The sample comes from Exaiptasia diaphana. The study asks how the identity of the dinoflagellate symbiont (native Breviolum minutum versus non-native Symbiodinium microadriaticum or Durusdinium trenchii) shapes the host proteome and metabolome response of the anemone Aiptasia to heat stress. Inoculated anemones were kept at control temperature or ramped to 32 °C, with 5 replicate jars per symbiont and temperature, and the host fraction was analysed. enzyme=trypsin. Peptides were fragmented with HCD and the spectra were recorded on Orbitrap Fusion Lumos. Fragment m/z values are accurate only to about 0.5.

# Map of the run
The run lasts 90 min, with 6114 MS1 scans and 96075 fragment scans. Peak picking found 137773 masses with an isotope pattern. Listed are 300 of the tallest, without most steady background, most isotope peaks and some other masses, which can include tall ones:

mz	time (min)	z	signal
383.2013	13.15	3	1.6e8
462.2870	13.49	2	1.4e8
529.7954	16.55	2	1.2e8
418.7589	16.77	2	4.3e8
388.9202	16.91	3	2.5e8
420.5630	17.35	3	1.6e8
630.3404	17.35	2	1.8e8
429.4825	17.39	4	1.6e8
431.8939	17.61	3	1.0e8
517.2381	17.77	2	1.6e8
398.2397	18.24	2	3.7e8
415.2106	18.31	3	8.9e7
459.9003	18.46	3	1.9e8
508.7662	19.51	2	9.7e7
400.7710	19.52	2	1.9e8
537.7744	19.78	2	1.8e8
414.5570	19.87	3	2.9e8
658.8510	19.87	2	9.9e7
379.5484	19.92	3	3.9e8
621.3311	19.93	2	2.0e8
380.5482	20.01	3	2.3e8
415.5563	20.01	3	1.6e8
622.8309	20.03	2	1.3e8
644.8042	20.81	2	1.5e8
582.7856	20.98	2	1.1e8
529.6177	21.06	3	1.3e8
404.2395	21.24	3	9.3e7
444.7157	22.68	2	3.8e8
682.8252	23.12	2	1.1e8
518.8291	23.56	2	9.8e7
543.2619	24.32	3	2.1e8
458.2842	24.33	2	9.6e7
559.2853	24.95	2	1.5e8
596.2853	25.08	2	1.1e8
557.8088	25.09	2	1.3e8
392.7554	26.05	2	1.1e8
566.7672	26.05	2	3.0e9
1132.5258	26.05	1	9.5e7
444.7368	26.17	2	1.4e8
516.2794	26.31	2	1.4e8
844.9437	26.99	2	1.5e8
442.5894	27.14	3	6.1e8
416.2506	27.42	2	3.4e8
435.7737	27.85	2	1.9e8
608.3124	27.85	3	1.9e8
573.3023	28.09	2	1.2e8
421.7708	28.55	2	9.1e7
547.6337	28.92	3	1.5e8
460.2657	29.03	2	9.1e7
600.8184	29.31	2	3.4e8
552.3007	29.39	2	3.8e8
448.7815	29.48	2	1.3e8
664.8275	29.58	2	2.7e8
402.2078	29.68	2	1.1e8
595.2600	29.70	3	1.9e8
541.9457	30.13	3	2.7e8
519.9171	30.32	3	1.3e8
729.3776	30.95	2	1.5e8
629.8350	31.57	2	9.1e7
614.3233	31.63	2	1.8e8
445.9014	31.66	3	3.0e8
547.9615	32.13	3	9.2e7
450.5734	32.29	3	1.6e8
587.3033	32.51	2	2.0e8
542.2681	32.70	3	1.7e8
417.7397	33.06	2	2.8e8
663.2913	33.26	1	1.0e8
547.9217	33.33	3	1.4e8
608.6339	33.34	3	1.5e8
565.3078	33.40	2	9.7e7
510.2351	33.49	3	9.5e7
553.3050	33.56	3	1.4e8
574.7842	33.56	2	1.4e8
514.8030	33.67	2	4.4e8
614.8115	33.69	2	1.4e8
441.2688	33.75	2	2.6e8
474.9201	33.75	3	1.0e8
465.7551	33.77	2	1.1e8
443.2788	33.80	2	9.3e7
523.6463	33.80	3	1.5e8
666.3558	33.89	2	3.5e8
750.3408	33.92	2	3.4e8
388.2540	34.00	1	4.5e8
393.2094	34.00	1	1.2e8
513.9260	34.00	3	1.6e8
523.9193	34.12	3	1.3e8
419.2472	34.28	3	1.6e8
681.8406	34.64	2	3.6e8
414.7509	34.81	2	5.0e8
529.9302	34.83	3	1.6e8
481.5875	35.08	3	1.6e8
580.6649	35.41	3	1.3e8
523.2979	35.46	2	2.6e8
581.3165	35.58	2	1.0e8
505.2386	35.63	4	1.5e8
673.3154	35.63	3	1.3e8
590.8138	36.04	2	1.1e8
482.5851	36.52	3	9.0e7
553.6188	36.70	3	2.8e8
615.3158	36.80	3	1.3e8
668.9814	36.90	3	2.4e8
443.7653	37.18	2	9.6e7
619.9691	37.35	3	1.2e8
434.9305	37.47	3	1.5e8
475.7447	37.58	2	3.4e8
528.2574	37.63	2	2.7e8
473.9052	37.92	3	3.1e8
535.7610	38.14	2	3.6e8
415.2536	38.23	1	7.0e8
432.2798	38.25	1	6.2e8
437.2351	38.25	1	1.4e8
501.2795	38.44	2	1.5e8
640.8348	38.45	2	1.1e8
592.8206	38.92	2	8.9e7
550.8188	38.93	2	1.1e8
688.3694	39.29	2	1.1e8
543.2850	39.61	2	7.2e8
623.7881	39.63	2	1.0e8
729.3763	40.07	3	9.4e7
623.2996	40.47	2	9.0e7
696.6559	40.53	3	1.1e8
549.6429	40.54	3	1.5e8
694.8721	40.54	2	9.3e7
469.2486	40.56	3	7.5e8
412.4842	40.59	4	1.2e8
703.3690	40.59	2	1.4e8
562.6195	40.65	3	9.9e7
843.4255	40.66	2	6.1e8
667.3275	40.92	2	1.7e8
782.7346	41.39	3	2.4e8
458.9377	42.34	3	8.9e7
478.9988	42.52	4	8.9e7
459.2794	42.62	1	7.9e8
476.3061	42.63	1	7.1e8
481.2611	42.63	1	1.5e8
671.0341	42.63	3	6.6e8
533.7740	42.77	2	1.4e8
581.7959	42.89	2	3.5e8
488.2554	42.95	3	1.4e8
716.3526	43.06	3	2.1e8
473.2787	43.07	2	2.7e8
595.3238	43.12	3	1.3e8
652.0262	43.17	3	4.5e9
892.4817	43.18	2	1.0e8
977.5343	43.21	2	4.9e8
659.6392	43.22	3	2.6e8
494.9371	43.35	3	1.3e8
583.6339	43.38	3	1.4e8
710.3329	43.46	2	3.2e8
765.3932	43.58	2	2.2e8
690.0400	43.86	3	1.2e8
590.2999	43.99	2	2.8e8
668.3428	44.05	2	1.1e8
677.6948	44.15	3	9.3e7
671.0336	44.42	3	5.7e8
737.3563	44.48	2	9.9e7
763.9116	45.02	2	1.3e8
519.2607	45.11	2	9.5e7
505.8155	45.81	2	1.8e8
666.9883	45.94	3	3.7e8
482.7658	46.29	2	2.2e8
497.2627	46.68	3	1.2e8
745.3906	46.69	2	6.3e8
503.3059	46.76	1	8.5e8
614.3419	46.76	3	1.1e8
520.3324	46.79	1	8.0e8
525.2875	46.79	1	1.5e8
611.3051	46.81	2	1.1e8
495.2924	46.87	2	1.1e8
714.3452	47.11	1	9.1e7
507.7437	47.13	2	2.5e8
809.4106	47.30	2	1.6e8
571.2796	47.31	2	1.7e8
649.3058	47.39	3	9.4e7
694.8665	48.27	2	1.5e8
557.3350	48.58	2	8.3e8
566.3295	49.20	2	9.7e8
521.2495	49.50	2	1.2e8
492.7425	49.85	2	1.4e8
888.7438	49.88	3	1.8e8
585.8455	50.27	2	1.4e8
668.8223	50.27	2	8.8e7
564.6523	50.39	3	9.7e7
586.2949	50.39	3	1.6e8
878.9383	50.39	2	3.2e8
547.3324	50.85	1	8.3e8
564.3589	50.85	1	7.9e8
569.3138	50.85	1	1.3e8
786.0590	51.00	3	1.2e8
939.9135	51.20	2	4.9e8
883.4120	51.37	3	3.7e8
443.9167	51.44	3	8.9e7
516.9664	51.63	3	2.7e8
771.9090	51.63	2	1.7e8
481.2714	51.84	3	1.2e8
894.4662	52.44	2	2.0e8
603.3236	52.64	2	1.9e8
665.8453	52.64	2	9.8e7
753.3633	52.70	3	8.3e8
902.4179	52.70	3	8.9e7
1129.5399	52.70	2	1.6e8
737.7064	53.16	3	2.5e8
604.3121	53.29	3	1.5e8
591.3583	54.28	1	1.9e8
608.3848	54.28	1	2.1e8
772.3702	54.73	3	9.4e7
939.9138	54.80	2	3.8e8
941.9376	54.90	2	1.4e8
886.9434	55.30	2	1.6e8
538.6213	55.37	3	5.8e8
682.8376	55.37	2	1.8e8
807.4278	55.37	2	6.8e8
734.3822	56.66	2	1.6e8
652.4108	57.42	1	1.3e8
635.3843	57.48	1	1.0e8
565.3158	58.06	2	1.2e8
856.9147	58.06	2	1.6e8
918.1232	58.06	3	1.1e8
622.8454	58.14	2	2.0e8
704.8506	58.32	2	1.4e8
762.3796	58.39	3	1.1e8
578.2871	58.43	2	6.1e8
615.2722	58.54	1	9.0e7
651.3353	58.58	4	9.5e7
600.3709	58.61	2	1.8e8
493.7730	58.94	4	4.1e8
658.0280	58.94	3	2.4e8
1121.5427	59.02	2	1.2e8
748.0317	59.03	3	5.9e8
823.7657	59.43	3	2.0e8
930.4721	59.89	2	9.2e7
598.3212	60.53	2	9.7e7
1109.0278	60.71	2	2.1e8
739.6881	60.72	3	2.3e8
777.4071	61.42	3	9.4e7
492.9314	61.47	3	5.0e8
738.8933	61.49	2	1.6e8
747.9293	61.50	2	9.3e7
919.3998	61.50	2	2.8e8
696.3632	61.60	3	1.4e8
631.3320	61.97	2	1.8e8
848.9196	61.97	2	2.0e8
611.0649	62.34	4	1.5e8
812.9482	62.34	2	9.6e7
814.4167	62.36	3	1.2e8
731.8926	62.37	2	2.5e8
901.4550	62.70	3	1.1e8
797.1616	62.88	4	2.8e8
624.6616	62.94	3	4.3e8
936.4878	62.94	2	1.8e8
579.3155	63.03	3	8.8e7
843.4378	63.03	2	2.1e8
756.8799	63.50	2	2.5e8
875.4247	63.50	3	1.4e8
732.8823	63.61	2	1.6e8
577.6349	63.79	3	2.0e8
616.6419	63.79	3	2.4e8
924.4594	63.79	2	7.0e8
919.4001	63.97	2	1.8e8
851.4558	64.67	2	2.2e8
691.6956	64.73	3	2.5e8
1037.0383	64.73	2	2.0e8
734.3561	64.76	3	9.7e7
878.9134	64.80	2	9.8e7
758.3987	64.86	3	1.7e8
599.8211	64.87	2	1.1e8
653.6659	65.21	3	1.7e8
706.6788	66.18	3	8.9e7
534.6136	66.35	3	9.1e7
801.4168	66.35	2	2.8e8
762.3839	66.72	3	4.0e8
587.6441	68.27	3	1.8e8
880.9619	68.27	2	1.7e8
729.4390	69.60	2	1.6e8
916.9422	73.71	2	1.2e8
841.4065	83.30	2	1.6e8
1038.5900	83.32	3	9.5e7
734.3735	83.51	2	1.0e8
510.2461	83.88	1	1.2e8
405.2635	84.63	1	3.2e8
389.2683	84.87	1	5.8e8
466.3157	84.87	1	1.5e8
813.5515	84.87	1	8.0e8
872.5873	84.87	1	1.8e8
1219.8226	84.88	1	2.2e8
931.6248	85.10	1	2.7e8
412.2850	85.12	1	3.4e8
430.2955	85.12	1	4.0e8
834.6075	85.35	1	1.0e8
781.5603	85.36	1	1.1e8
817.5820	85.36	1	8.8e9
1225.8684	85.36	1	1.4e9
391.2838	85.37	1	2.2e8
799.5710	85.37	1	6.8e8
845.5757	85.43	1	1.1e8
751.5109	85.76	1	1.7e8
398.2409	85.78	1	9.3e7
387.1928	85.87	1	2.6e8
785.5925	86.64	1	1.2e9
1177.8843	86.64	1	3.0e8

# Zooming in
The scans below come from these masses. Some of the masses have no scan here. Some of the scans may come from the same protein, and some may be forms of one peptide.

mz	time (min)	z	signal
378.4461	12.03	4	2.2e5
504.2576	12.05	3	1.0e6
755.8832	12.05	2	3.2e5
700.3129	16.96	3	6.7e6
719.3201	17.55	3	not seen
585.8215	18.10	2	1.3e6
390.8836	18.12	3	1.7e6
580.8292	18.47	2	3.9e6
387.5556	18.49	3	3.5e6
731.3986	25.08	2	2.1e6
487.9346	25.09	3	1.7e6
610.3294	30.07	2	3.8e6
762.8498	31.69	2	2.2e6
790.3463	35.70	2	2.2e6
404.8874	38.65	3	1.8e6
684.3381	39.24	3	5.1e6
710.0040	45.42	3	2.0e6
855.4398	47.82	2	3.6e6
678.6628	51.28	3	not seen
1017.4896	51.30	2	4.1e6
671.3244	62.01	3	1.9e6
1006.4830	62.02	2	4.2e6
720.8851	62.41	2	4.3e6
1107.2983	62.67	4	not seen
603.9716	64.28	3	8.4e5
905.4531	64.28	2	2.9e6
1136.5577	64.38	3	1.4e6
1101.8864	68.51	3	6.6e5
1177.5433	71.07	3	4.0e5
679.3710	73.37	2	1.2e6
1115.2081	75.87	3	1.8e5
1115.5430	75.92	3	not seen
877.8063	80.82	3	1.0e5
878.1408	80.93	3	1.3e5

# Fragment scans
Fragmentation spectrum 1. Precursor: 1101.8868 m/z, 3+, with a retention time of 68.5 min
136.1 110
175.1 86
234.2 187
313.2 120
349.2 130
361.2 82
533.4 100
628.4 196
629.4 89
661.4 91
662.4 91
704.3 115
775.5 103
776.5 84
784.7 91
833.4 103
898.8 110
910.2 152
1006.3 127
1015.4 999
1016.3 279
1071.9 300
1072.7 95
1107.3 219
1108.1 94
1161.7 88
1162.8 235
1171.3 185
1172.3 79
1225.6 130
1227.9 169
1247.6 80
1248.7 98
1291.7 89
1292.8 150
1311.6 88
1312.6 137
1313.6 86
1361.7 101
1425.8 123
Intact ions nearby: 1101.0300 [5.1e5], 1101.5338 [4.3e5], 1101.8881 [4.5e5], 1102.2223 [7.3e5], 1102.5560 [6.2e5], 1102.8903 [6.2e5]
Possible peptides:
  FDTDNQEIQALPLGAQVGDNRFVIEAIDSK - probable, 90%
Marked peaks:
y3++: 175.1
y2+: 234.2
y3+: 349.2
b6++: 361.2
y5+: 533.4
y6+: 662.4
b6-NH3+: 704.3
y7+: 775.5
b7-NH3+: 833.4
y17++: 910.2
y19++: 1015.4
y20++: 1071.9
y21++: 1107.3
y22++: 1171.3
y23++: 1227.9
a11+: 1247.6
y11+: 1291.7
b24-H2O++: 1312.6

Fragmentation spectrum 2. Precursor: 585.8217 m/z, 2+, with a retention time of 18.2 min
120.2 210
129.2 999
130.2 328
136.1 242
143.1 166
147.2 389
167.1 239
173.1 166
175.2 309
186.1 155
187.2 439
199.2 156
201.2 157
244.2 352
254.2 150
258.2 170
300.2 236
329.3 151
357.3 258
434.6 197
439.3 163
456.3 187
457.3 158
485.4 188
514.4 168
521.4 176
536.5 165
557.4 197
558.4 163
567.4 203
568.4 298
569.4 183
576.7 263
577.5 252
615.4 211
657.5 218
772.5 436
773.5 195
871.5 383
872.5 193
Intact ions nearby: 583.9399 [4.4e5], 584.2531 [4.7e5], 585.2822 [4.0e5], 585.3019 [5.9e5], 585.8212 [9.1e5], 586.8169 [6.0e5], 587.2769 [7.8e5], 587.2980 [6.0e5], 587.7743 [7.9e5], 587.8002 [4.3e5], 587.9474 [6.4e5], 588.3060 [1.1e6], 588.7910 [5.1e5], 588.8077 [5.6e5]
Possible peptides:
  EGIVDGDKPIK - confident, 99%
Marked peaks:
y1-H2O+: 129.2
y1+: 147.2
b2+: 187.2
b3+: 300.2
y6++: 329.3
y3+: 357.3
b9++: 456.3
y4+: 485.4
b5+: 514.4
y10++: 521.4
y6+: 657.5
y7+: 772.5
y7+ isotope: 773.5
y8+: 871.5
y8+ isotope: 872.5

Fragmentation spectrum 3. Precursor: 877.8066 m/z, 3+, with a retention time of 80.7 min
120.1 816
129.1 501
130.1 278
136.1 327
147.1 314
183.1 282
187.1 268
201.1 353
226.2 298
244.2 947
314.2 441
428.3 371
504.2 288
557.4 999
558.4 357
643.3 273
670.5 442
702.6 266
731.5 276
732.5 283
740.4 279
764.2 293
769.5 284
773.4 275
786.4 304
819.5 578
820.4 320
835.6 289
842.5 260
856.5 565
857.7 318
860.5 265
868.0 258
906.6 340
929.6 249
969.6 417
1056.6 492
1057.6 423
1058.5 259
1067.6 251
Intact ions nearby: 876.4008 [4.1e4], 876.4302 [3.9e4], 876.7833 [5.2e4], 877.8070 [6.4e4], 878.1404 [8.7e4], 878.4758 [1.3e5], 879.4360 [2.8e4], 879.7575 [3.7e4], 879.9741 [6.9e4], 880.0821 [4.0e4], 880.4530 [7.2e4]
Possible peptides:
  DLKAPFFPLSGPASFSLSVLPTDPK - probable, 90%
Marked peaks:
Imm-F: 120.1
y1-H2O+: 129.1
y1+: 147.1
a2+: 201.1
y2-H2O+: 226.2
y2+: 244.2
b4+: 428.3
y5+: 557.4
y5+ isotope: 558.4
y6+: 670.5
y7+: 769.5
b7+: 819.5
b7+ isotope: 820.4
y8+: 856.5
y8+ isotope: 857.7
y9+: 969.6
y10+: 1056.6

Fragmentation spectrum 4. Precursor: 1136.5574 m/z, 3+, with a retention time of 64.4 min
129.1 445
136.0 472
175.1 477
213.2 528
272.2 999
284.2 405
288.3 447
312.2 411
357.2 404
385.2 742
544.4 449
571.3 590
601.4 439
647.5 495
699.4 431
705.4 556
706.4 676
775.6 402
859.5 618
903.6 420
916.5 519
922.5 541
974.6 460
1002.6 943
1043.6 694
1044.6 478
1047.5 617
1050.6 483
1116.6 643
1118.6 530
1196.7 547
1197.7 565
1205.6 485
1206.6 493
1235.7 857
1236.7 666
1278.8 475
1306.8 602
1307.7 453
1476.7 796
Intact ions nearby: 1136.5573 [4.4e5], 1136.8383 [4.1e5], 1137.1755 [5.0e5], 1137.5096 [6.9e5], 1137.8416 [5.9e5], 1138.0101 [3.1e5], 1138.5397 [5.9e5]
Possible peptides:
  VDTDPPTC[Carbamidomethyl]DKPISSLPDVYAGQQFQYVIPR as its M+1 isotope - probable, 90%
Marked peaks:
Imm-Y: 136.0
y1+: 175.1
y2+: 272.2
a3+: 288.3
y3+: 385.2
y5+: 647.5
y6+: 775.6
y7+: 922.5
y8+: 1050.6
y10+: 1235.7
y10+ isotope: 1236.7
y11+: 1306.8
y11+ isotope: 1307.7

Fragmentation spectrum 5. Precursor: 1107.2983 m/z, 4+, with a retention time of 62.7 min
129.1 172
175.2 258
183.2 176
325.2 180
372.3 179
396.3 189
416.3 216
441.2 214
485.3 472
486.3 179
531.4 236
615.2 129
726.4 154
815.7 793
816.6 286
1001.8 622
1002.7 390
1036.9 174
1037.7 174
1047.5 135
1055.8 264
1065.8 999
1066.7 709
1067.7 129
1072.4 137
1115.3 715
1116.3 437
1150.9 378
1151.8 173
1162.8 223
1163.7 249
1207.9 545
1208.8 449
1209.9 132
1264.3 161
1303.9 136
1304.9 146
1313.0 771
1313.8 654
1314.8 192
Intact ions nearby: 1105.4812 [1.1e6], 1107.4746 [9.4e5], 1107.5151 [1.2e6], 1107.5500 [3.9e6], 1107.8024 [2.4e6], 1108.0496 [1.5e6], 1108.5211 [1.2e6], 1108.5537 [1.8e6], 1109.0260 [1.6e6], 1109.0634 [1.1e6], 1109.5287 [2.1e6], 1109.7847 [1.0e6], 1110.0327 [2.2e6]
Possible peptides:
  EELVNGERGNMFLSGLALVNSPSEEMIGHVLNLC[Carbamidomethyl]EARPSR as its M+1 isotope - likely, 70%
Marked peaks:
y1+: 175.2
b3+: 372.3
b11++: 615.2
y12++: 726.4
b20++: 1072.4
b23++: 1207.9
y23++: 1304.9

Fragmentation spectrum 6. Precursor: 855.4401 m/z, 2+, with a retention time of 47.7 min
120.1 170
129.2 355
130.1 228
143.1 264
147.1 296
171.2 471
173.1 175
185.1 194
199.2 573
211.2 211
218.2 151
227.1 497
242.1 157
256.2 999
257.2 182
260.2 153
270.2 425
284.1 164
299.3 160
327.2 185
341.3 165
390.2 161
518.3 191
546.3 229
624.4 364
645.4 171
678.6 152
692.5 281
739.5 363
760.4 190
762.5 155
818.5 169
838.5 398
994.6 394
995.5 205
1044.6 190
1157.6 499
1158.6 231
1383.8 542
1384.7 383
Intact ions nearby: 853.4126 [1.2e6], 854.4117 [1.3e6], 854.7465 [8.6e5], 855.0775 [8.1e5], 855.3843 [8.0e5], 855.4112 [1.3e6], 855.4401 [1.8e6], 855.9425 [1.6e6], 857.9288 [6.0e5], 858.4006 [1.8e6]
Possible peptides:
  AALAPEYGVVDGSYVAK - confident, 99%
Marked peaks:
y1-H2O+: 129.2
b2+: 143.1
y1+: 147.1
y2+: 218.2
b3+: 256.2
a4+ or y3-H2O+: 299.3
b4+: 327.2
y6+: 624.4
y13++: 692.5
y7+: 739.5
y8+: 838.5
y10+: 994.6
y10+ isotope: 995.5
y11+: 1157.6
y11+ isotope: 1158.6
y13+: 1383.8
y13+ isotope: 1384.7

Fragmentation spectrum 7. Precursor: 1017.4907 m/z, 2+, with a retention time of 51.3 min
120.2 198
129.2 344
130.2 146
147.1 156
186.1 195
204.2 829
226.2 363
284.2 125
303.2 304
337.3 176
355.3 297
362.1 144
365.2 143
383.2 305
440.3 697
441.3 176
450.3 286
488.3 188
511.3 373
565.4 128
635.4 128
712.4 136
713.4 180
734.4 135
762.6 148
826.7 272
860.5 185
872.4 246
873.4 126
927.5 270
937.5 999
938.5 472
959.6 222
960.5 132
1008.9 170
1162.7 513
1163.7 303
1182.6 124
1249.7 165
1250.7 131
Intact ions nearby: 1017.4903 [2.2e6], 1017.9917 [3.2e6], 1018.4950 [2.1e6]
Possible peptides:
  [Gln->pyro-Glu]-QATVGAC[Carbamidomethyl]NSPKPGAFDFVGK - confident, 99%
Marked peaks:
Imm-F: 120.2
y1-H2O+: 129.2
y1+: 147.1
y2-H2O+: 186.1
y2+: 204.2
b3+: 284.2
y3+: 303.2
a4+: 355.3
b4-H2O+: 365.2
b4+: 383.2
b5+: 440.3
b5+ isotope: 441.3
y4+: 450.3
b6+: 511.3
y5+: 565.4
y6+: 712.4
y14++: 762.6
y16++: 826.7
b9+: 872.4
b9+ isotope: 873.4
y9+: 937.5
y9+ isotope: 938.5
precursor-H2O++: 1008.9
y11+: 1162.7
y11+ isotope: 1163.7
y12+: 1249.7
y12+ isotope: 1250.7

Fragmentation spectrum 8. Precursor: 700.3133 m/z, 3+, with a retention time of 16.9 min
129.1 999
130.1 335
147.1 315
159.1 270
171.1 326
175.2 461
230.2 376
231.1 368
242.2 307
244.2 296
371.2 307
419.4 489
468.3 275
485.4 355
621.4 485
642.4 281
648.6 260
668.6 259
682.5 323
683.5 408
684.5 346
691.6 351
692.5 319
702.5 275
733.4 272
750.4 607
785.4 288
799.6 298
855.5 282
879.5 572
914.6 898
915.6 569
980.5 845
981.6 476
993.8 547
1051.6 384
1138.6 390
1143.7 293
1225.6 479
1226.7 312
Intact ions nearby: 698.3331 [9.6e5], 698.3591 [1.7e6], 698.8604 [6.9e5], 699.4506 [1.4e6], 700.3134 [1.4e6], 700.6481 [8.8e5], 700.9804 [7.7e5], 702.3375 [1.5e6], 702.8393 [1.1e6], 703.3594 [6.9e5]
Possible peptides:
  IGTTEDDAASSATEESDSGKK - confident, 99%
Marked peaks:
y1-H2O+: 129.1
y1+: 147.1
b2+: 171.1
a3+: 244.2
y4+: 419.4
y6+: 621.4
y13++: 648.6
y7+: 750.4
b8-H2O+: 785.4
y16++: 799.6
y8+: 879.5
y18++: 914.6
y9+: 980.5
y9+ isotope: 981.6
y20++: 993.8
y10+: 1051.6
y11+: 1138.6
y12+: 1225.6
y12+ isotope: 1226.7

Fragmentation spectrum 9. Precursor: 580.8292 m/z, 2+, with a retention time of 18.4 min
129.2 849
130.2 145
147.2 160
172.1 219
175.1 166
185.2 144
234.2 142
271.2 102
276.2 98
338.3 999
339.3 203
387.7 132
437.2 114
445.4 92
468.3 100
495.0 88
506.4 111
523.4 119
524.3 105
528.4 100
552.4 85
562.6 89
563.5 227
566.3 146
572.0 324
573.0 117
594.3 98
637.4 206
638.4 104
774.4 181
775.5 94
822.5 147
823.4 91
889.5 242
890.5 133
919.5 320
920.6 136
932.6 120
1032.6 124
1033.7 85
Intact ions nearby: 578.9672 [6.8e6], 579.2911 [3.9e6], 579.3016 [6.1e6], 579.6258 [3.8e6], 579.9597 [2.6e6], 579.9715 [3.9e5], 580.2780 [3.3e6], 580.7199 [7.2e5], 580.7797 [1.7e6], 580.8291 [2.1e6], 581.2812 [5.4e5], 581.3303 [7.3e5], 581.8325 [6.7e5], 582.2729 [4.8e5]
Possible peptides:
  KLTAAEALESK - probable, 90%
Marked peaks:
y1-H2O+: 129.2
y1+: 147.2
y2+: 234.2
b5-NH3+: 468.3
precursor-H2O++: 572.0
y9+: 919.5
y9+ isotope: 920.6
y10+: 1032.6
y10+ isotope: 1033.7

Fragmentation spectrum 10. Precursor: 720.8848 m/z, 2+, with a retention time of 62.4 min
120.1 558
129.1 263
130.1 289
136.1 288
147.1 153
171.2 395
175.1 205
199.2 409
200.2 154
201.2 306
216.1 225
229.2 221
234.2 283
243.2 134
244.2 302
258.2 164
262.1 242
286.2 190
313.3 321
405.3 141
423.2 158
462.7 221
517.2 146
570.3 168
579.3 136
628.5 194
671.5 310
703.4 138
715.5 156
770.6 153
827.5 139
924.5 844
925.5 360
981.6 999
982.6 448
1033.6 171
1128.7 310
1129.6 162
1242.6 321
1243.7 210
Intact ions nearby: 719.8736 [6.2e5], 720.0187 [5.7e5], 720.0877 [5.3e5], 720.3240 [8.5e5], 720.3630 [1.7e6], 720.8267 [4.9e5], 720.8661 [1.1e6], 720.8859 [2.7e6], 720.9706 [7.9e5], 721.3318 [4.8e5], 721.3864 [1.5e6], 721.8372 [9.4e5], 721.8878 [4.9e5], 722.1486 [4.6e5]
Possible peptides:
  VVNFGPGVTFTFR - confident, 99%
Marked peaks:
Imm-F: 120.1
a2+: 171.2
y1+: 175.1
b2+: 199.2
b3+: 313.3
y3-H2O+ or y7-H2O++: 405.3
y3+: 423.2
y8++: 462.7
b5+: 517.2
y4+: 570.3
y5+ or b7+: 671.5
y6+ or b8+: 770.6
y7+: 827.5
y8+: 924.5
y8+ isotope: 925.5
y9+: 981.6
y9+ isotope: 982.6
y10+: 1128.7
y10+ isotope: 1129.6
y11+: 1242.6
y11+ isotope: 1243.7

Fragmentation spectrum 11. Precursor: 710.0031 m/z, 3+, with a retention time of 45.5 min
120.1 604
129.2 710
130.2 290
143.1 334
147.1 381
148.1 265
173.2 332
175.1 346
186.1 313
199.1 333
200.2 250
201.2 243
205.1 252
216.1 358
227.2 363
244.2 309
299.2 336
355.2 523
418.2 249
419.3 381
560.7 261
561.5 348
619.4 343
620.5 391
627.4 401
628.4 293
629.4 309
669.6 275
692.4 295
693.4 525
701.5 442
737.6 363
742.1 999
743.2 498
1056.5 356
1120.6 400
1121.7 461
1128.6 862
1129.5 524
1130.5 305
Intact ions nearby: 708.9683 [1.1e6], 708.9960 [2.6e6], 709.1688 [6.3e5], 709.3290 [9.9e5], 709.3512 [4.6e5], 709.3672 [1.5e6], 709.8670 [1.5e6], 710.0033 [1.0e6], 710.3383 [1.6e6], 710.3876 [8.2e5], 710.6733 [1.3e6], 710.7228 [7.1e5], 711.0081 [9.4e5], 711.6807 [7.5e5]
Possible peptides:
  FGLTNLPEQPC[Carbamidomethyl]DHEETLK - confident, 99%
Marked peaks:
Imm-F: 120.1
y1+: 147.1
b2+: 205.1
b4+: 419.3
y5+: 619.4
y11++: 693.4
y12++: 742.1
y9+: 1128.6
y9+ isotope: 1129.5

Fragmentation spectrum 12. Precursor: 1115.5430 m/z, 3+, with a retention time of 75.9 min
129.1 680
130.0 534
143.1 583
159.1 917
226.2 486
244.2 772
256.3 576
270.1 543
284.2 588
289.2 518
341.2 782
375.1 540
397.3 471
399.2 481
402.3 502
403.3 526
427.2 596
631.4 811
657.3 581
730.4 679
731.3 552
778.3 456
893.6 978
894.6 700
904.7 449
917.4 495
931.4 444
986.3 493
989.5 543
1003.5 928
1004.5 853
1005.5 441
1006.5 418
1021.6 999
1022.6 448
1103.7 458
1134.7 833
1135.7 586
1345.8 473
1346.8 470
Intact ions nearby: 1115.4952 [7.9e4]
Possible peptides:
  WTAWDSLGSISKEEAEQQYIQYVNDLAAK as its M+1 isotope - probable, 90%
Marked peaks:
y1-H2O+: 129.1
Imm-W: 159.1
y3+: 289.2
b3-H2O+: 341.2
y4+: 402.3
y6+: 631.4
y7+: 730.4
y8+: 893.6
y8+ isotope: 894.6
b8+: 917.4
y9+: 1021.6
y9+ isotope: 1022.6
y10+: 1134.7
y10+ isotope: 1135.7

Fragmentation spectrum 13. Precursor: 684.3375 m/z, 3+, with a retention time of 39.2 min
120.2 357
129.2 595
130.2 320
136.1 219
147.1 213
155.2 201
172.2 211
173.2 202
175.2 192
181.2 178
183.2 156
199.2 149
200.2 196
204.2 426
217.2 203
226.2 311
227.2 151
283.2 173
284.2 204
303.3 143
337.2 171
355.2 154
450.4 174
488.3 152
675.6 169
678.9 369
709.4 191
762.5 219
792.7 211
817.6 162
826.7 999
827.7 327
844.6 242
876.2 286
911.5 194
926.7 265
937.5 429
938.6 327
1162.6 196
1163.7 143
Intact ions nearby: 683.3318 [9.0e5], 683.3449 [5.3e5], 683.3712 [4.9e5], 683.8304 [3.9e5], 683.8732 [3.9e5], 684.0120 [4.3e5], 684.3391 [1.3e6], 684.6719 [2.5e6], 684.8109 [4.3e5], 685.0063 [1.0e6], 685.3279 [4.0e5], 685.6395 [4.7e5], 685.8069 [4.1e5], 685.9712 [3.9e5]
Compared with scan 7, the neutral mass is about 17.02 Da heavier. Shared peaks include scan 7's y1+, y2+, y3+, y4+, y9+, y11+, y14++ and y16++.
Possible peptides:
  QATVGAC[Carbamidomethyl]NSPKPGAFDFVGK - confident, 99%
Marked peaks:
Imm-F: 120.2
y1+: 147.1
a2+: 172.2
b2-NH3+: 183.2
b2+: 200.2
y2+: 204.2
b3-H2O+ or y5++: 283.2
b3-NH3+: 284.2
y3+: 303.3
y4+: 450.4
y14++: 762.5
y16-H2O++: 817.6
y16++: 826.7
y17++: 876.2
y18++: 926.7
y9+: 937.5
y9+ isotope: 938.6
y11+: 1162.6
y11+ isotope: 1163.7

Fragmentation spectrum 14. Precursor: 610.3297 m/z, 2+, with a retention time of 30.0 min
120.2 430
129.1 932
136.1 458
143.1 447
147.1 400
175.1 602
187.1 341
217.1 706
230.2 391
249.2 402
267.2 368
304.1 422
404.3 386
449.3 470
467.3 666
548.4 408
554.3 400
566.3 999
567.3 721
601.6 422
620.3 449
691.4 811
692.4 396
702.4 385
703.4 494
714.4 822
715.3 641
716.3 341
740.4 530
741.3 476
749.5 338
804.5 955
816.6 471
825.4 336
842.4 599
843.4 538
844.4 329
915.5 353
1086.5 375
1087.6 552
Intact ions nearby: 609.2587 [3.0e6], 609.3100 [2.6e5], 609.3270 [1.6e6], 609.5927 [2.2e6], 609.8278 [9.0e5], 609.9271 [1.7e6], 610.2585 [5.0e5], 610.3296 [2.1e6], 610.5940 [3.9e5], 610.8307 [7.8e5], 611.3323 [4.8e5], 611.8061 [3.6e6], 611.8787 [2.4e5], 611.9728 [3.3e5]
Possible peptides:
  VSTQLATDLGSK - confident, 98%
Marked peaks:
y1-H2O+: 129.1
y1+: 147.1
b2+: 187.1
y4+: 404.3
precursor-H2O++: 601.6
y6+: 620.3
y7+: 691.4
y7+ isotope: 692.4
y8+: 804.5
b8+: 816.6

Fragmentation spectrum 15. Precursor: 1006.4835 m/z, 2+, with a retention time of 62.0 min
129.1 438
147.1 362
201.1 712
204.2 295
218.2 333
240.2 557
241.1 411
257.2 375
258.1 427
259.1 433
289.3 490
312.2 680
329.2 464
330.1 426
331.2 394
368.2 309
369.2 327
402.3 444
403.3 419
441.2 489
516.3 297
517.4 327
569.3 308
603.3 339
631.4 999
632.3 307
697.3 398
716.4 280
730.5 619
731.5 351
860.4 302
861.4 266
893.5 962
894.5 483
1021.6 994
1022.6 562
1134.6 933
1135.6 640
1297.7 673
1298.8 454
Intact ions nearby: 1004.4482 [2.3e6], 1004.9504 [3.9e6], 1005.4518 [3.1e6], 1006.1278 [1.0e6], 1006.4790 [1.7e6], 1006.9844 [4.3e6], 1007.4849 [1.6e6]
Possible peptides:
  EEAEQQYIQYVNDLAAK - confident, 99%
Marked peaks:
y1-H2O+: 129.1
y1+: 147.1
y2+: 218.2
b2+: 259.1
y3+: 289.3
b3-H2O+: 312.2
y4+: 402.3
b4-H2O+: 441.2
y5+: 517.4
b5-H2O+: 569.3
y6+: 631.4
y6+ isotope: 632.3
b6-H2O+: 697.3
y7+: 730.5
y7+ isotope: 731.5
b7-H2O+: 860.4
y8+: 893.5
y8+ isotope: 894.5
y9+: 1021.6
y9+ isotope: 1022.6
y10+: 1134.6
y10+ isotope: 1135.6
y11+: 1297.7
y11+ isotope: 1298.8

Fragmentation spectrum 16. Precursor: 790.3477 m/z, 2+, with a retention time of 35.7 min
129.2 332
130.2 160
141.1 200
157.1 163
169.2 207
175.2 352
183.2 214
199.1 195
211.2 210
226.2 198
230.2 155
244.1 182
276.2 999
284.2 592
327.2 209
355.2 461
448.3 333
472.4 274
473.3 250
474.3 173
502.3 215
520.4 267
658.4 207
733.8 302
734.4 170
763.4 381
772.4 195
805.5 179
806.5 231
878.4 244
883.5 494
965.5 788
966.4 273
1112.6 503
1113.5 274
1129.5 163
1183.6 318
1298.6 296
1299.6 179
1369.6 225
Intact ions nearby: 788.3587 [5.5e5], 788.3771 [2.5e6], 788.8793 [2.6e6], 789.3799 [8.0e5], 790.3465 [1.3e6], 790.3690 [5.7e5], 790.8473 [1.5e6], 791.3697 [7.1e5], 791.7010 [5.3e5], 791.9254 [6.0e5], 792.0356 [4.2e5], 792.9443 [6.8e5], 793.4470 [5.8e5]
Possible peptides:
  IPADAFSDAEDGDTR - confident, 99%
Marked peaks:
y1-H2O+: 157.1
y1+: 175.2
a2+: 183.2
b2+: 211.2
y2+: 276.2
y4+: 448.3
y14++: 733.8
y7+: 763.4
y8+: 878.4
y9+: 965.5
y9+ isotope: 966.4
y10+: 1112.6
y10+ isotope: 1113.5
y11+: 1183.6
y12+: 1298.6
y12+ isotope: 1299.6
y13+: 1369.6

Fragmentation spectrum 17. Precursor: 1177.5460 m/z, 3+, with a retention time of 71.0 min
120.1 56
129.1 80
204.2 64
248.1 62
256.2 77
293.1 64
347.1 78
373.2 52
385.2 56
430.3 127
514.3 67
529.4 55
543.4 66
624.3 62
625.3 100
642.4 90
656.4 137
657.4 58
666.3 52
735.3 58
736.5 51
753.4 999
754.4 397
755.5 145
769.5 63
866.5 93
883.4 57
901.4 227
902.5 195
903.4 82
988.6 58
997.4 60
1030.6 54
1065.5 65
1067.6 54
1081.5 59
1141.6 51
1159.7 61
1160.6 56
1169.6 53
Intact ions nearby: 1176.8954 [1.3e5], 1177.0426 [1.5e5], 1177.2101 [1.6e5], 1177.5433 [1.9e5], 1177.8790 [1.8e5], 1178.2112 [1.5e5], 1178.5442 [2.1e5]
Possible peptides:
  SC[Carbamidomethyl]VVTLITGAGDYYC[Carbamidomethyl]SGNDLGNFAQIPPEGPEK as its M+1 isotope - probable, 90%
Marked peaks:
Imm-F: 120.1
y1-H2O+: 129.1
b2+: 248.1
b3+: 347.1
y3+: 373.2
y4+: 430.3
b6-H2O+: 642.4
y6+: 656.4
y6+ isotope: 657.4
y7-H2O+: 735.3
y7+: 753.4
y7+ isotope: 754.4
y8+: 866.5
y10+: 1065.5
b22++: 1159.7
y21-H2O++: 1169.6

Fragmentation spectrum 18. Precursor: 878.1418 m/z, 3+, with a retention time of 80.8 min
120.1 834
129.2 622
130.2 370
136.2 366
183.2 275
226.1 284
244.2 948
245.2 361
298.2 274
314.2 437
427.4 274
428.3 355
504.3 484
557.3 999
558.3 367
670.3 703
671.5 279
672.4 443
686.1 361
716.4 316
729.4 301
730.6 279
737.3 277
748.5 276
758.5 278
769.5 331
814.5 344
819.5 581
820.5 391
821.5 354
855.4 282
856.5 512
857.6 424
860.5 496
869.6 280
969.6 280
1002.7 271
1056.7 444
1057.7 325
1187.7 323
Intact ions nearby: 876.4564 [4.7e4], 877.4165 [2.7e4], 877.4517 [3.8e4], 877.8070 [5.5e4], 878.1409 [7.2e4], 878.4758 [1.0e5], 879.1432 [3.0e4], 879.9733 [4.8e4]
Possible peptides:
  DLKAPFFPLSGPASFSLSVLPTDPK as its M+1 isotope - confident, 99%
Marked peaks:
Imm-F: 120.1
y1-H2O+: 129.2
y2-H2O+: 226.1
y2+: 244.2
b4+: 428.3
y5+: 557.3
y5+ isotope: 558.3
y6+: 670.3
b6+: 672.4
y15++: 758.5
y7+: 769.5
b7+: 819.5
b7+ isotope: 820.5
y8+: 856.5
y9+: 969.6
y10+: 1056.7
y10+ isotope: 1057.7

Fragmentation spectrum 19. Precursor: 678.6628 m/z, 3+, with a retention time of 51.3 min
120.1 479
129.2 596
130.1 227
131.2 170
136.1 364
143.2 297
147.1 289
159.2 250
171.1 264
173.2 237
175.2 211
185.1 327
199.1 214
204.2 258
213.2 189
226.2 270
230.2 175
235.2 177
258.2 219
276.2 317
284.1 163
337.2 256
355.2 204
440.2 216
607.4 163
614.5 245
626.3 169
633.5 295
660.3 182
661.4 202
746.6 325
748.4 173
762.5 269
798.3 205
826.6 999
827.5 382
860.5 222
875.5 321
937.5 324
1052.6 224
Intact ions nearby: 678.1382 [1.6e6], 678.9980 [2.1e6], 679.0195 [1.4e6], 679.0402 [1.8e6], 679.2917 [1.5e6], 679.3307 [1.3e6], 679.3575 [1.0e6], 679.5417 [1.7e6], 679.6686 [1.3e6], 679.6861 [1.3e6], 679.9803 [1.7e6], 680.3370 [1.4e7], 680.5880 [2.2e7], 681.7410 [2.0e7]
The same neutral mass as scan 7, at another charge and at about the same time. Recurring here: scan 7's b3+, b5+, y1+, y2+, y9+, y14++ and y16++.
Possible peptides:
  [Gln->pyro-Glu]-QATVGAC[Carbamidomethyl]NSPKPGAFDFVGK - probable, 90%
Marked peaks:
Imm-F: 120.1
y1-H2O+: 129.2
y1+: 147.1
y2+: 204.2
b3+: 284.1
a4+: 355.2
b5+: 440.2
b13++: 626.3
y14++: 762.5
y15++: 798.3
y16++: 826.6
y9+: 937.5

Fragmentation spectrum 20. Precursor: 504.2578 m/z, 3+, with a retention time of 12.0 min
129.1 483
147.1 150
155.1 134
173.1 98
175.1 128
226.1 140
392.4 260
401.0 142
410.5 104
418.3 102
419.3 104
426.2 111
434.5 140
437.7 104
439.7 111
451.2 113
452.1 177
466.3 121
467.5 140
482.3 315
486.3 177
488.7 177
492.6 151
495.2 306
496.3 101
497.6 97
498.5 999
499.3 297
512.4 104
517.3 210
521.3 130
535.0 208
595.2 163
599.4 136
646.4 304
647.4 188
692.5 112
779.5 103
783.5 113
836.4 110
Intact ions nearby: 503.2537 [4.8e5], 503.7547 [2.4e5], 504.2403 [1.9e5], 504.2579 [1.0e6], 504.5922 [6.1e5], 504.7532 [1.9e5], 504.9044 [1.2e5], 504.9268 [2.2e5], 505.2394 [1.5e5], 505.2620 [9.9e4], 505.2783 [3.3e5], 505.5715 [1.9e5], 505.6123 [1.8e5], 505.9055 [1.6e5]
Possible peptides:
  EANKATLHEVNER - confident, 99%
Marked peaks:
a2+: 173.1
y1+: 175.1
y6++: 392.4
y3+: 418.3
b4-NH3+: 426.2
b9++: 497.6
precursor-H2O+++: 498.5
y4+: 517.3
y9++: 535.0
y5+: 646.4
y6+: 783.5

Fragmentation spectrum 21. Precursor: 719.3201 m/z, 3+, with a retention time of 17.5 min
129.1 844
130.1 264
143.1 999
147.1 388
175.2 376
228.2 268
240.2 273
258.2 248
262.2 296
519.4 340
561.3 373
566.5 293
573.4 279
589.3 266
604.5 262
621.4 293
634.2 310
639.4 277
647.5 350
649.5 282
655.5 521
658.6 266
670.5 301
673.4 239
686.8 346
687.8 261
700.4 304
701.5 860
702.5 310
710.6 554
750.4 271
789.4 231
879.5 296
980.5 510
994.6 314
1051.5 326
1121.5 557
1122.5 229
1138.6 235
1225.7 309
Against scan 8, the neutral mass is about 57.02 Da heavier. Shared peaks include scan 8's y1+, y6+, y7+, y8+, y9+, y10+, y11+ and y12+. Moved by the same mass: that scan's b2+ to 228.2.
Possible peptides:
  [Carbamidomethyl]-IGTTEDDAASSATEESDSGKK - likely, 70%
Marked peaks:
y1-H2O+: 129.1
a1+: 143.1
y1+: 147.1
b2+: 228.2
y2-NH3+: 258.2
y6+: 621.4
b13++: 639.4
y7+: 750.4
b7+: 789.4
y8+: 879.5
y9+: 980.5
y10+: 1051.5
y11+: 1138.6
y12+: 1225.7

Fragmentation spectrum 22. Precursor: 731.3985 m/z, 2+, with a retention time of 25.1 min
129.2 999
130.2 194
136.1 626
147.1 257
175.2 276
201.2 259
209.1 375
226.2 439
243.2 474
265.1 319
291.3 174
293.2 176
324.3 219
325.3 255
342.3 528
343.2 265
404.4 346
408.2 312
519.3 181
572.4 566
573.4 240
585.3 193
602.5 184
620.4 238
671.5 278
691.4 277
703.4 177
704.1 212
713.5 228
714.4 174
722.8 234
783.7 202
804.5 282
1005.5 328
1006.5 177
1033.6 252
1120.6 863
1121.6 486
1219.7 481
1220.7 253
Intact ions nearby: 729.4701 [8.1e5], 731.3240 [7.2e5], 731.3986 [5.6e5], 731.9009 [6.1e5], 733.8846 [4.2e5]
Relative to scan 14, this peptide measures about 242.14 Da heavier. Shared peaks include that scan's y1+, y4+, y6+, y7+ and y8+.
Possible peptides:
  NKVSTQLATDLGSK - confident, 99%
Marked peaks:
y1-H2O+: 129.2
y1+: 147.1
b2-NH3+: 226.2
b2+: 243.2
y3+: 291.3
b3-H2O+: 324.3
b3-NH3+: 325.3
b3+: 342.3
y4+: 404.4
y5+: 519.3
y6-H2O+: 602.5
y6+: 620.4
y7+: 691.4
precursor-H2O++: 722.8
y8+: 804.5
y10+: 1033.6
y11+: 1120.6
y11+ isotope: 1121.6
y12+: 1219.7
y12+ isotope: 1220.7

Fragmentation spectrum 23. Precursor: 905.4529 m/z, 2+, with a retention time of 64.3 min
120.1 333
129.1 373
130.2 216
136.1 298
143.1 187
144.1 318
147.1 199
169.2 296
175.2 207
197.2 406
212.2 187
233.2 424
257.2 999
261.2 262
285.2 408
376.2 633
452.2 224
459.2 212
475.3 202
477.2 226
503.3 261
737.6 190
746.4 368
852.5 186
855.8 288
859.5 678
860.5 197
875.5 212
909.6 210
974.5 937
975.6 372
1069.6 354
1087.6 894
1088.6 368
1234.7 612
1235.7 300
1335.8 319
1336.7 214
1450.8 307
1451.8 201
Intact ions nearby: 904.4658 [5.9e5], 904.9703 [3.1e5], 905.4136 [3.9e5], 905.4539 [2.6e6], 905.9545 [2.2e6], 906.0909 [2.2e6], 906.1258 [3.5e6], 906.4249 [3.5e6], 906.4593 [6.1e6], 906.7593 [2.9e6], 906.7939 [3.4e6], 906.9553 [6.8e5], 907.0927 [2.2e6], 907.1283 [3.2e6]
Possible peptides:
  VPYDTFLDLNEINTR - confident, 99%
Marked peaks:
Imm-F: 120.1
Imm-Y: 136.1
a2+: 169.2
y1+: 175.2
b2+: 197.2
b4+: 475.3
y4+: 503.3
y6+: 746.4
y14++: 855.8
y7+: 859.5
y7+ isotope: 860.5
y8+: 974.5
y8+ isotope: 975.6
y9+: 1087.6
y9+ isotope: 1088.6
y10+: 1234.7
y10+ isotope: 1235.7
y11+: 1335.8
y11+ isotope: 1336.7
y12+: 1450.8
y12+ isotope: 1451.8

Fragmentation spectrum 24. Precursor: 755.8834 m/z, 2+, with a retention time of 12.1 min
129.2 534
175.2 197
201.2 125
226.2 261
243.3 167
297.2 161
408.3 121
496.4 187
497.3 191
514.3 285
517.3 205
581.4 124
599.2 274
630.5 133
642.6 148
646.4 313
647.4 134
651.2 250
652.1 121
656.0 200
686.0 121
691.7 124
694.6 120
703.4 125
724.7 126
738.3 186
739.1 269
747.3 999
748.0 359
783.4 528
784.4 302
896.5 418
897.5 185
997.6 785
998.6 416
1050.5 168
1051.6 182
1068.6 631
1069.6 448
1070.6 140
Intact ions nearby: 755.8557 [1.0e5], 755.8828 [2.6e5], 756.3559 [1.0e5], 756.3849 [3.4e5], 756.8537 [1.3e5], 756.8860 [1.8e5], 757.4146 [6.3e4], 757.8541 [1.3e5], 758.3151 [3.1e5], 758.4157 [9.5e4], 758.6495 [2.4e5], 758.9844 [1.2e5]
The same neutral mass as scan 20, in a different charge state and at about the same time. The peaks in common include scan 20's y1+, y4+, y5+ and y6+.
Possible peptides:
  EANKATLHEVNER - confident, 99%
Marked peaks:
y1+: 175.2
b2+: 201.2
b3-H2O+: 297.2
b5-H2O+: 496.4
b5-NH3+: 497.3
b5+: 514.3
y4+: 517.3
y10++: 599.2
y5+: 646.4
y5+ isotope: 647.4
y11++: 656.0
y12++: 691.7
precursor-H2O++: 747.3
y6+: 783.4
y6+ isotope: 784.4
y7+: 896.5
y7+ isotope: 897.5
y8+: 997.6
y8+ isotope: 998.6
y9-H2O+: 1050.5
y9-NH3+: 1051.6
y9+: 1068.6
y9+ isotope: 1069.6

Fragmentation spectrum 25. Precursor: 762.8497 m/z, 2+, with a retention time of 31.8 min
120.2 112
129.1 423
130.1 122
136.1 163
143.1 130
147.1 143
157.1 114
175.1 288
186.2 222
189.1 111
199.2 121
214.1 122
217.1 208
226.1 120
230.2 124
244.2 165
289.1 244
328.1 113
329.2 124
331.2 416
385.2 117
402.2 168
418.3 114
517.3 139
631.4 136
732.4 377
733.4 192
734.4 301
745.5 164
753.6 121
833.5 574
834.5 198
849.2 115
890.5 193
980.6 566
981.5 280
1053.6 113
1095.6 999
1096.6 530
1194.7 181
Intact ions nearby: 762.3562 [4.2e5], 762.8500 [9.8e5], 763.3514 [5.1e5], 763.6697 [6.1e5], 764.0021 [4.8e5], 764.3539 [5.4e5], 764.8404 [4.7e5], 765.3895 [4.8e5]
Possible peptides:
  TDNVDFTTNVNER - confident, 99%
Marked peaks:
Imm-F: 120.2
y1-H2O+: 157.1
y1+: 175.1
a2+: 189.1
b2-H2O+: 199.2
b2+: 217.1
b3+: 331.2
a4+: 402.2
y3+: 418.3
y4+: 517.3
y5+: 631.4
y6+: 732.4
y6+ isotope: 733.4
y7+: 833.5
y7+ isotope: 834.5
y8+: 980.6
y8+ isotope: 981.5
y9+: 1095.6
y9+ isotope: 1096.6
y10+: 1194.7

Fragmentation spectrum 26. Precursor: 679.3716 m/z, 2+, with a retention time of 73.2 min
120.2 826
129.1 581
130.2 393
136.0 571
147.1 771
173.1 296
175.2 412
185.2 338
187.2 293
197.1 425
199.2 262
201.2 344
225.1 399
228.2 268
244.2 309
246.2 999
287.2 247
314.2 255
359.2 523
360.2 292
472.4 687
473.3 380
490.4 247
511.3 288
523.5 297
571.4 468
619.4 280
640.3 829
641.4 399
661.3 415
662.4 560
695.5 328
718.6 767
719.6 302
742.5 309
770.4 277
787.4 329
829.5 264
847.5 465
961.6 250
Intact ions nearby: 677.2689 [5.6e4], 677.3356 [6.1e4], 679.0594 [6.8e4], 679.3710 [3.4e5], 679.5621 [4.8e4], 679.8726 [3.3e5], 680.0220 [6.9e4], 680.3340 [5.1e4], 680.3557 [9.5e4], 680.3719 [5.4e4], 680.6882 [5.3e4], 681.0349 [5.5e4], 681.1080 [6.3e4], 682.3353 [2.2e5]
Possible peptides:
  [Gln->pyro-Glu]-QLGDNEFVLIVK - confident, 99%
Marked peaks:
Imm-F: 120.2
y1-H2O+: 129.1
y1+: 147.1
a2+: 197.1
b2+: 225.1
y2-H2O+: 228.2
y2+: 246.2
y3+: 359.2
y4+: 472.4
b5+: 511.3
y5+: 571.4
b6+: 640.3
b6+ isotope: 641.4
y6+: 718.6
y6+ isotope: 719.6
b7-NH3+: 770.4
b7+: 787.4
y7-H2O+: 829.5
y7+: 847.5
y8+: 961.6

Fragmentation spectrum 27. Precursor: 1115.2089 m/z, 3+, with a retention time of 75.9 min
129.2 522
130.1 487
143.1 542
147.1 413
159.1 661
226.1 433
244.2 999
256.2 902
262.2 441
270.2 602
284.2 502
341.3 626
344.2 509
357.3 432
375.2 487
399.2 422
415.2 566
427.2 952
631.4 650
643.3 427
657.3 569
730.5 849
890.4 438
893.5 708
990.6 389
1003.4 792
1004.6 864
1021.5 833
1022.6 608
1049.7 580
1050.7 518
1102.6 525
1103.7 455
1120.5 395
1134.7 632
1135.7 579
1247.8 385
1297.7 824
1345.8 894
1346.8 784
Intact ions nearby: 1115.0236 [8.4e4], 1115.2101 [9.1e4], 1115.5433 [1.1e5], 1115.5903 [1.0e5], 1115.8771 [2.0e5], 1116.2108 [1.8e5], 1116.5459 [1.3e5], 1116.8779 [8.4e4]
Relative to scan 15, this peptide measures about 1331.65 Da heavier. Recurring here: scan 15's y1+, y6+, y7+, y8+, y9+, y10+ and y11+.
Possible peptides:
  WTAWDSLGSISKEEAEQQYIQYVNDLAAK - probable, 90%
Marked peaks:
y1-H2O+: 129.2
y1+: 147.1
Imm-W: 159.1
b2-H2O+: 270.2
y6+: 631.4
y7+: 730.5
y8+: 893.5
b9+: 1004.6
y9+: 1021.5
y9+ isotope: 1022.6
y10+: 1134.7
y11+: 1297.7

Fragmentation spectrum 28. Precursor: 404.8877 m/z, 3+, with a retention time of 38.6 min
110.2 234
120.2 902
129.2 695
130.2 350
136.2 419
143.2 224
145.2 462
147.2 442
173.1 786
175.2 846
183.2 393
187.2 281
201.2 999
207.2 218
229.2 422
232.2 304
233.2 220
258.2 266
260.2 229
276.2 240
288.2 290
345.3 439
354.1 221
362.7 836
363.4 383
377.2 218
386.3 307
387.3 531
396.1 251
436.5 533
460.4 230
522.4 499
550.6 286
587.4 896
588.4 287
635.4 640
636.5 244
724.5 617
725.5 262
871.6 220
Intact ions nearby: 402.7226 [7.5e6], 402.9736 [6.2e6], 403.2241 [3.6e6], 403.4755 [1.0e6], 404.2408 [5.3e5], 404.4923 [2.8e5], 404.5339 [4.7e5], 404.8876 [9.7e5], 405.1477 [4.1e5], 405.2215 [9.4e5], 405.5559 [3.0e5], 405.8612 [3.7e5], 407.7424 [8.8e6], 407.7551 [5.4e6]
Possible peptides:
  LDLFHNQGLR - confident, 99%
Marked peaks:
Imm-H: 110.2
Imm-F: 120.2
y1+: 175.2
a2+: 201.2
b2+: 229.2
y2+: 288.2
y3+: 345.3
y6++: 362.7
y7++: 436.5
y9++: 550.6
y5+: 587.4
y5+ isotope: 588.4
y6+: 724.5
y6+ isotope: 725.5
y7+: 871.6

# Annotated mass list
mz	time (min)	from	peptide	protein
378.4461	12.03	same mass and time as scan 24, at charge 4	EANKATLHEVNER	ACB domain-containing protein (A0A913XWQ9)
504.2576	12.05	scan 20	EANKATLHEVNER	ACB domain-containing protein (A0A913XWQ9)
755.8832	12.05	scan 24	EANKATLHEVNER	ACB domain-containing protein (A0A913XWQ9)
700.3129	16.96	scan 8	IGTTEDDAASSATEESDSGKK	ACB domain-containing protein (A0A913XWQ9)
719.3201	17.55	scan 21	[Carbamidomethyl]-IGTTEDDAASSATEESDSGKK (uncertain)	ACB domain-containing protein (A0A913XWQ9), if the peptide is right
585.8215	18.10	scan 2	EGIVDGDKPIK	Dystroglycan 1 (A0A913WY11)
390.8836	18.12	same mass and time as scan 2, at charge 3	EGIVDGDKPIK	Dystroglycan 1 (A0A913WY11)
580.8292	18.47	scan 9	KLTAAEALESK	ACB domain-containing protein (A0A913XWQ9)
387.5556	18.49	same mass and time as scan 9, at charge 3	KLTAAEALESK	ACB domain-containing protein (A0A913XWQ9)
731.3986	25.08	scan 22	NKVSTQLATDLGSK	Dystroglycan 1 (A0A913WY11)
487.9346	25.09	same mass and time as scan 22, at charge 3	NKVSTQLATDLGSK	Dystroglycan 1 (A0A913WY11)
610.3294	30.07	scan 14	VSTQLATDLGSK	Dystroglycan 1 (A0A913WY11)
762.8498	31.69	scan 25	TDNVDFTTNVNER	Dystroglycan 1 (A0A913WY11)
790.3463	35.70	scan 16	IPADAFSDAEDGDTR	Dystroglycan 1 (A0A913WY11)
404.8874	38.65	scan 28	LDLFHNQGLR	Dystroglycan 1 (A0A913WY11)
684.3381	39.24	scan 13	QATVGAC[Carbamidomethyl]NSPKPGAFDFVGK	ACB domain-containing protein (A0A913XWQ9)
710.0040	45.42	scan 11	FGLTNLPEQPC[Carbamidomethyl]DHEETLK	Dystroglycan 1 (A0A913WY11)
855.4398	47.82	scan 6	AALAPEYGVVDGSYVAK	Dystroglycan 1 (A0A913WY11)
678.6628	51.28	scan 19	[Gln->pyro-Glu]-QATVGAC[Carbamidomethyl]NSPKPGAFDFVGK	ACB domain-containing protein (A0A913XWQ9)
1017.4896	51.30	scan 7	[Gln->pyro-Glu]-QATVGAC[Carbamidomethyl]NSPKPGAFDFVGK	ACB domain-containing protein (A0A913XWQ9)
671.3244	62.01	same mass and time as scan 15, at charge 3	EEAEQQYIQYVNDLAAK	ACB domain-containing protein (A0A913XWQ9)
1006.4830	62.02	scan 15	EEAEQQYIQYVNDLAAK	ACB domain-containing protein (A0A913XWQ9)
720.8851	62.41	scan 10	VVNFGPGVTFTFR	Dystroglycan 1 (A0A913WY11)
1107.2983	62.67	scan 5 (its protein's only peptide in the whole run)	EELVNGERGNMFLSGLALVNSPSEEMIGHVLNLC[Carbamidomethyl]EARPSR as its M+1 isotope (uncertain)	Vitellogenin domain-containing protein (A0A913XEU0), if the peptide is right (rests on one peptide)
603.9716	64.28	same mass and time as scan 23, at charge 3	VPYDTFLDLNEINTR	Dystroglycan 1 (A0A913WY11)
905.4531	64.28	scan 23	VPYDTFLDLNEINTR	Dystroglycan 1 (A0A913WY11)
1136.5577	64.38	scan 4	VDTDPPTC[Carbamidomethyl]DKPISSLPDVYAGQQFQYVIPR as its M+1 isotope	Dystroglycan 1 (A0A913WY11)
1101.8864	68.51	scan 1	FDTDNQEIQALPLGAQVGDNRFVIEAIDSK	Dystroglycan 1 (A0A913WY11)
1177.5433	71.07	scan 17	SC[Carbamidomethyl]VVTLITGAGDYYC[Carbamidomethyl]SGNDLGNFAQIPPEGPEK as its M+1 isotope	ACB domain-containing protein (A0A913XWQ9)
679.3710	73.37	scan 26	[Gln->pyro-Glu]-QLGDNEFVLIVK	Dystroglycan 1 (A0A913WY11)
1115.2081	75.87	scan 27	WTAWDSLGSISKEEAEQQYIQYVNDLAAK	ACB domain-containing protein (A0A913XWQ9)
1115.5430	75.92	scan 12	WTAWDSLGSISKEEAEQQYIQYVNDLAAK as its M+1 isotope	ACB domain-containing protein (A0A913XWQ9)
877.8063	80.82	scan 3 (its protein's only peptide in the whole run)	DLKAPFFPLSGPASFSLSVLPTDPK	Vitellogenin domain-containing protein (A0A913XEU0) (rests on one peptide)
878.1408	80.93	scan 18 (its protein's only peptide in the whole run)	DLKAPFFPLSGPASFSLSVLPTDPK as its M+1 isotope	Vitellogenin domain-containing protein (A0A913XEU0) (rests on one peptide)

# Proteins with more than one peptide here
- Scans 1, 2, 4, 6, 10, 11, 14, 16, 22, 23, 25, 26 and 28: 13 peptides of Dystroglycan 1 (A0A913WY11). These scans cover residues 521-534, 665-677, 697-709, 761-790, 839-850, 992-1002, 1013-1027, 1049-1078, 1233-1247, 1374-1391, 1442-1451 and 1625-1641 of its 1927 residues.
- Scans 7, 8, 9, 12, 13, 15, 17, 19, 20, 24 and 27: 7 peptides of ACB domain-containing protein (A0A913XWQ9). These scans cover residues 61-80, 83-132, 178-210, 300-310 and 349-361 of its 388 residues. Scan 21 may belong here too.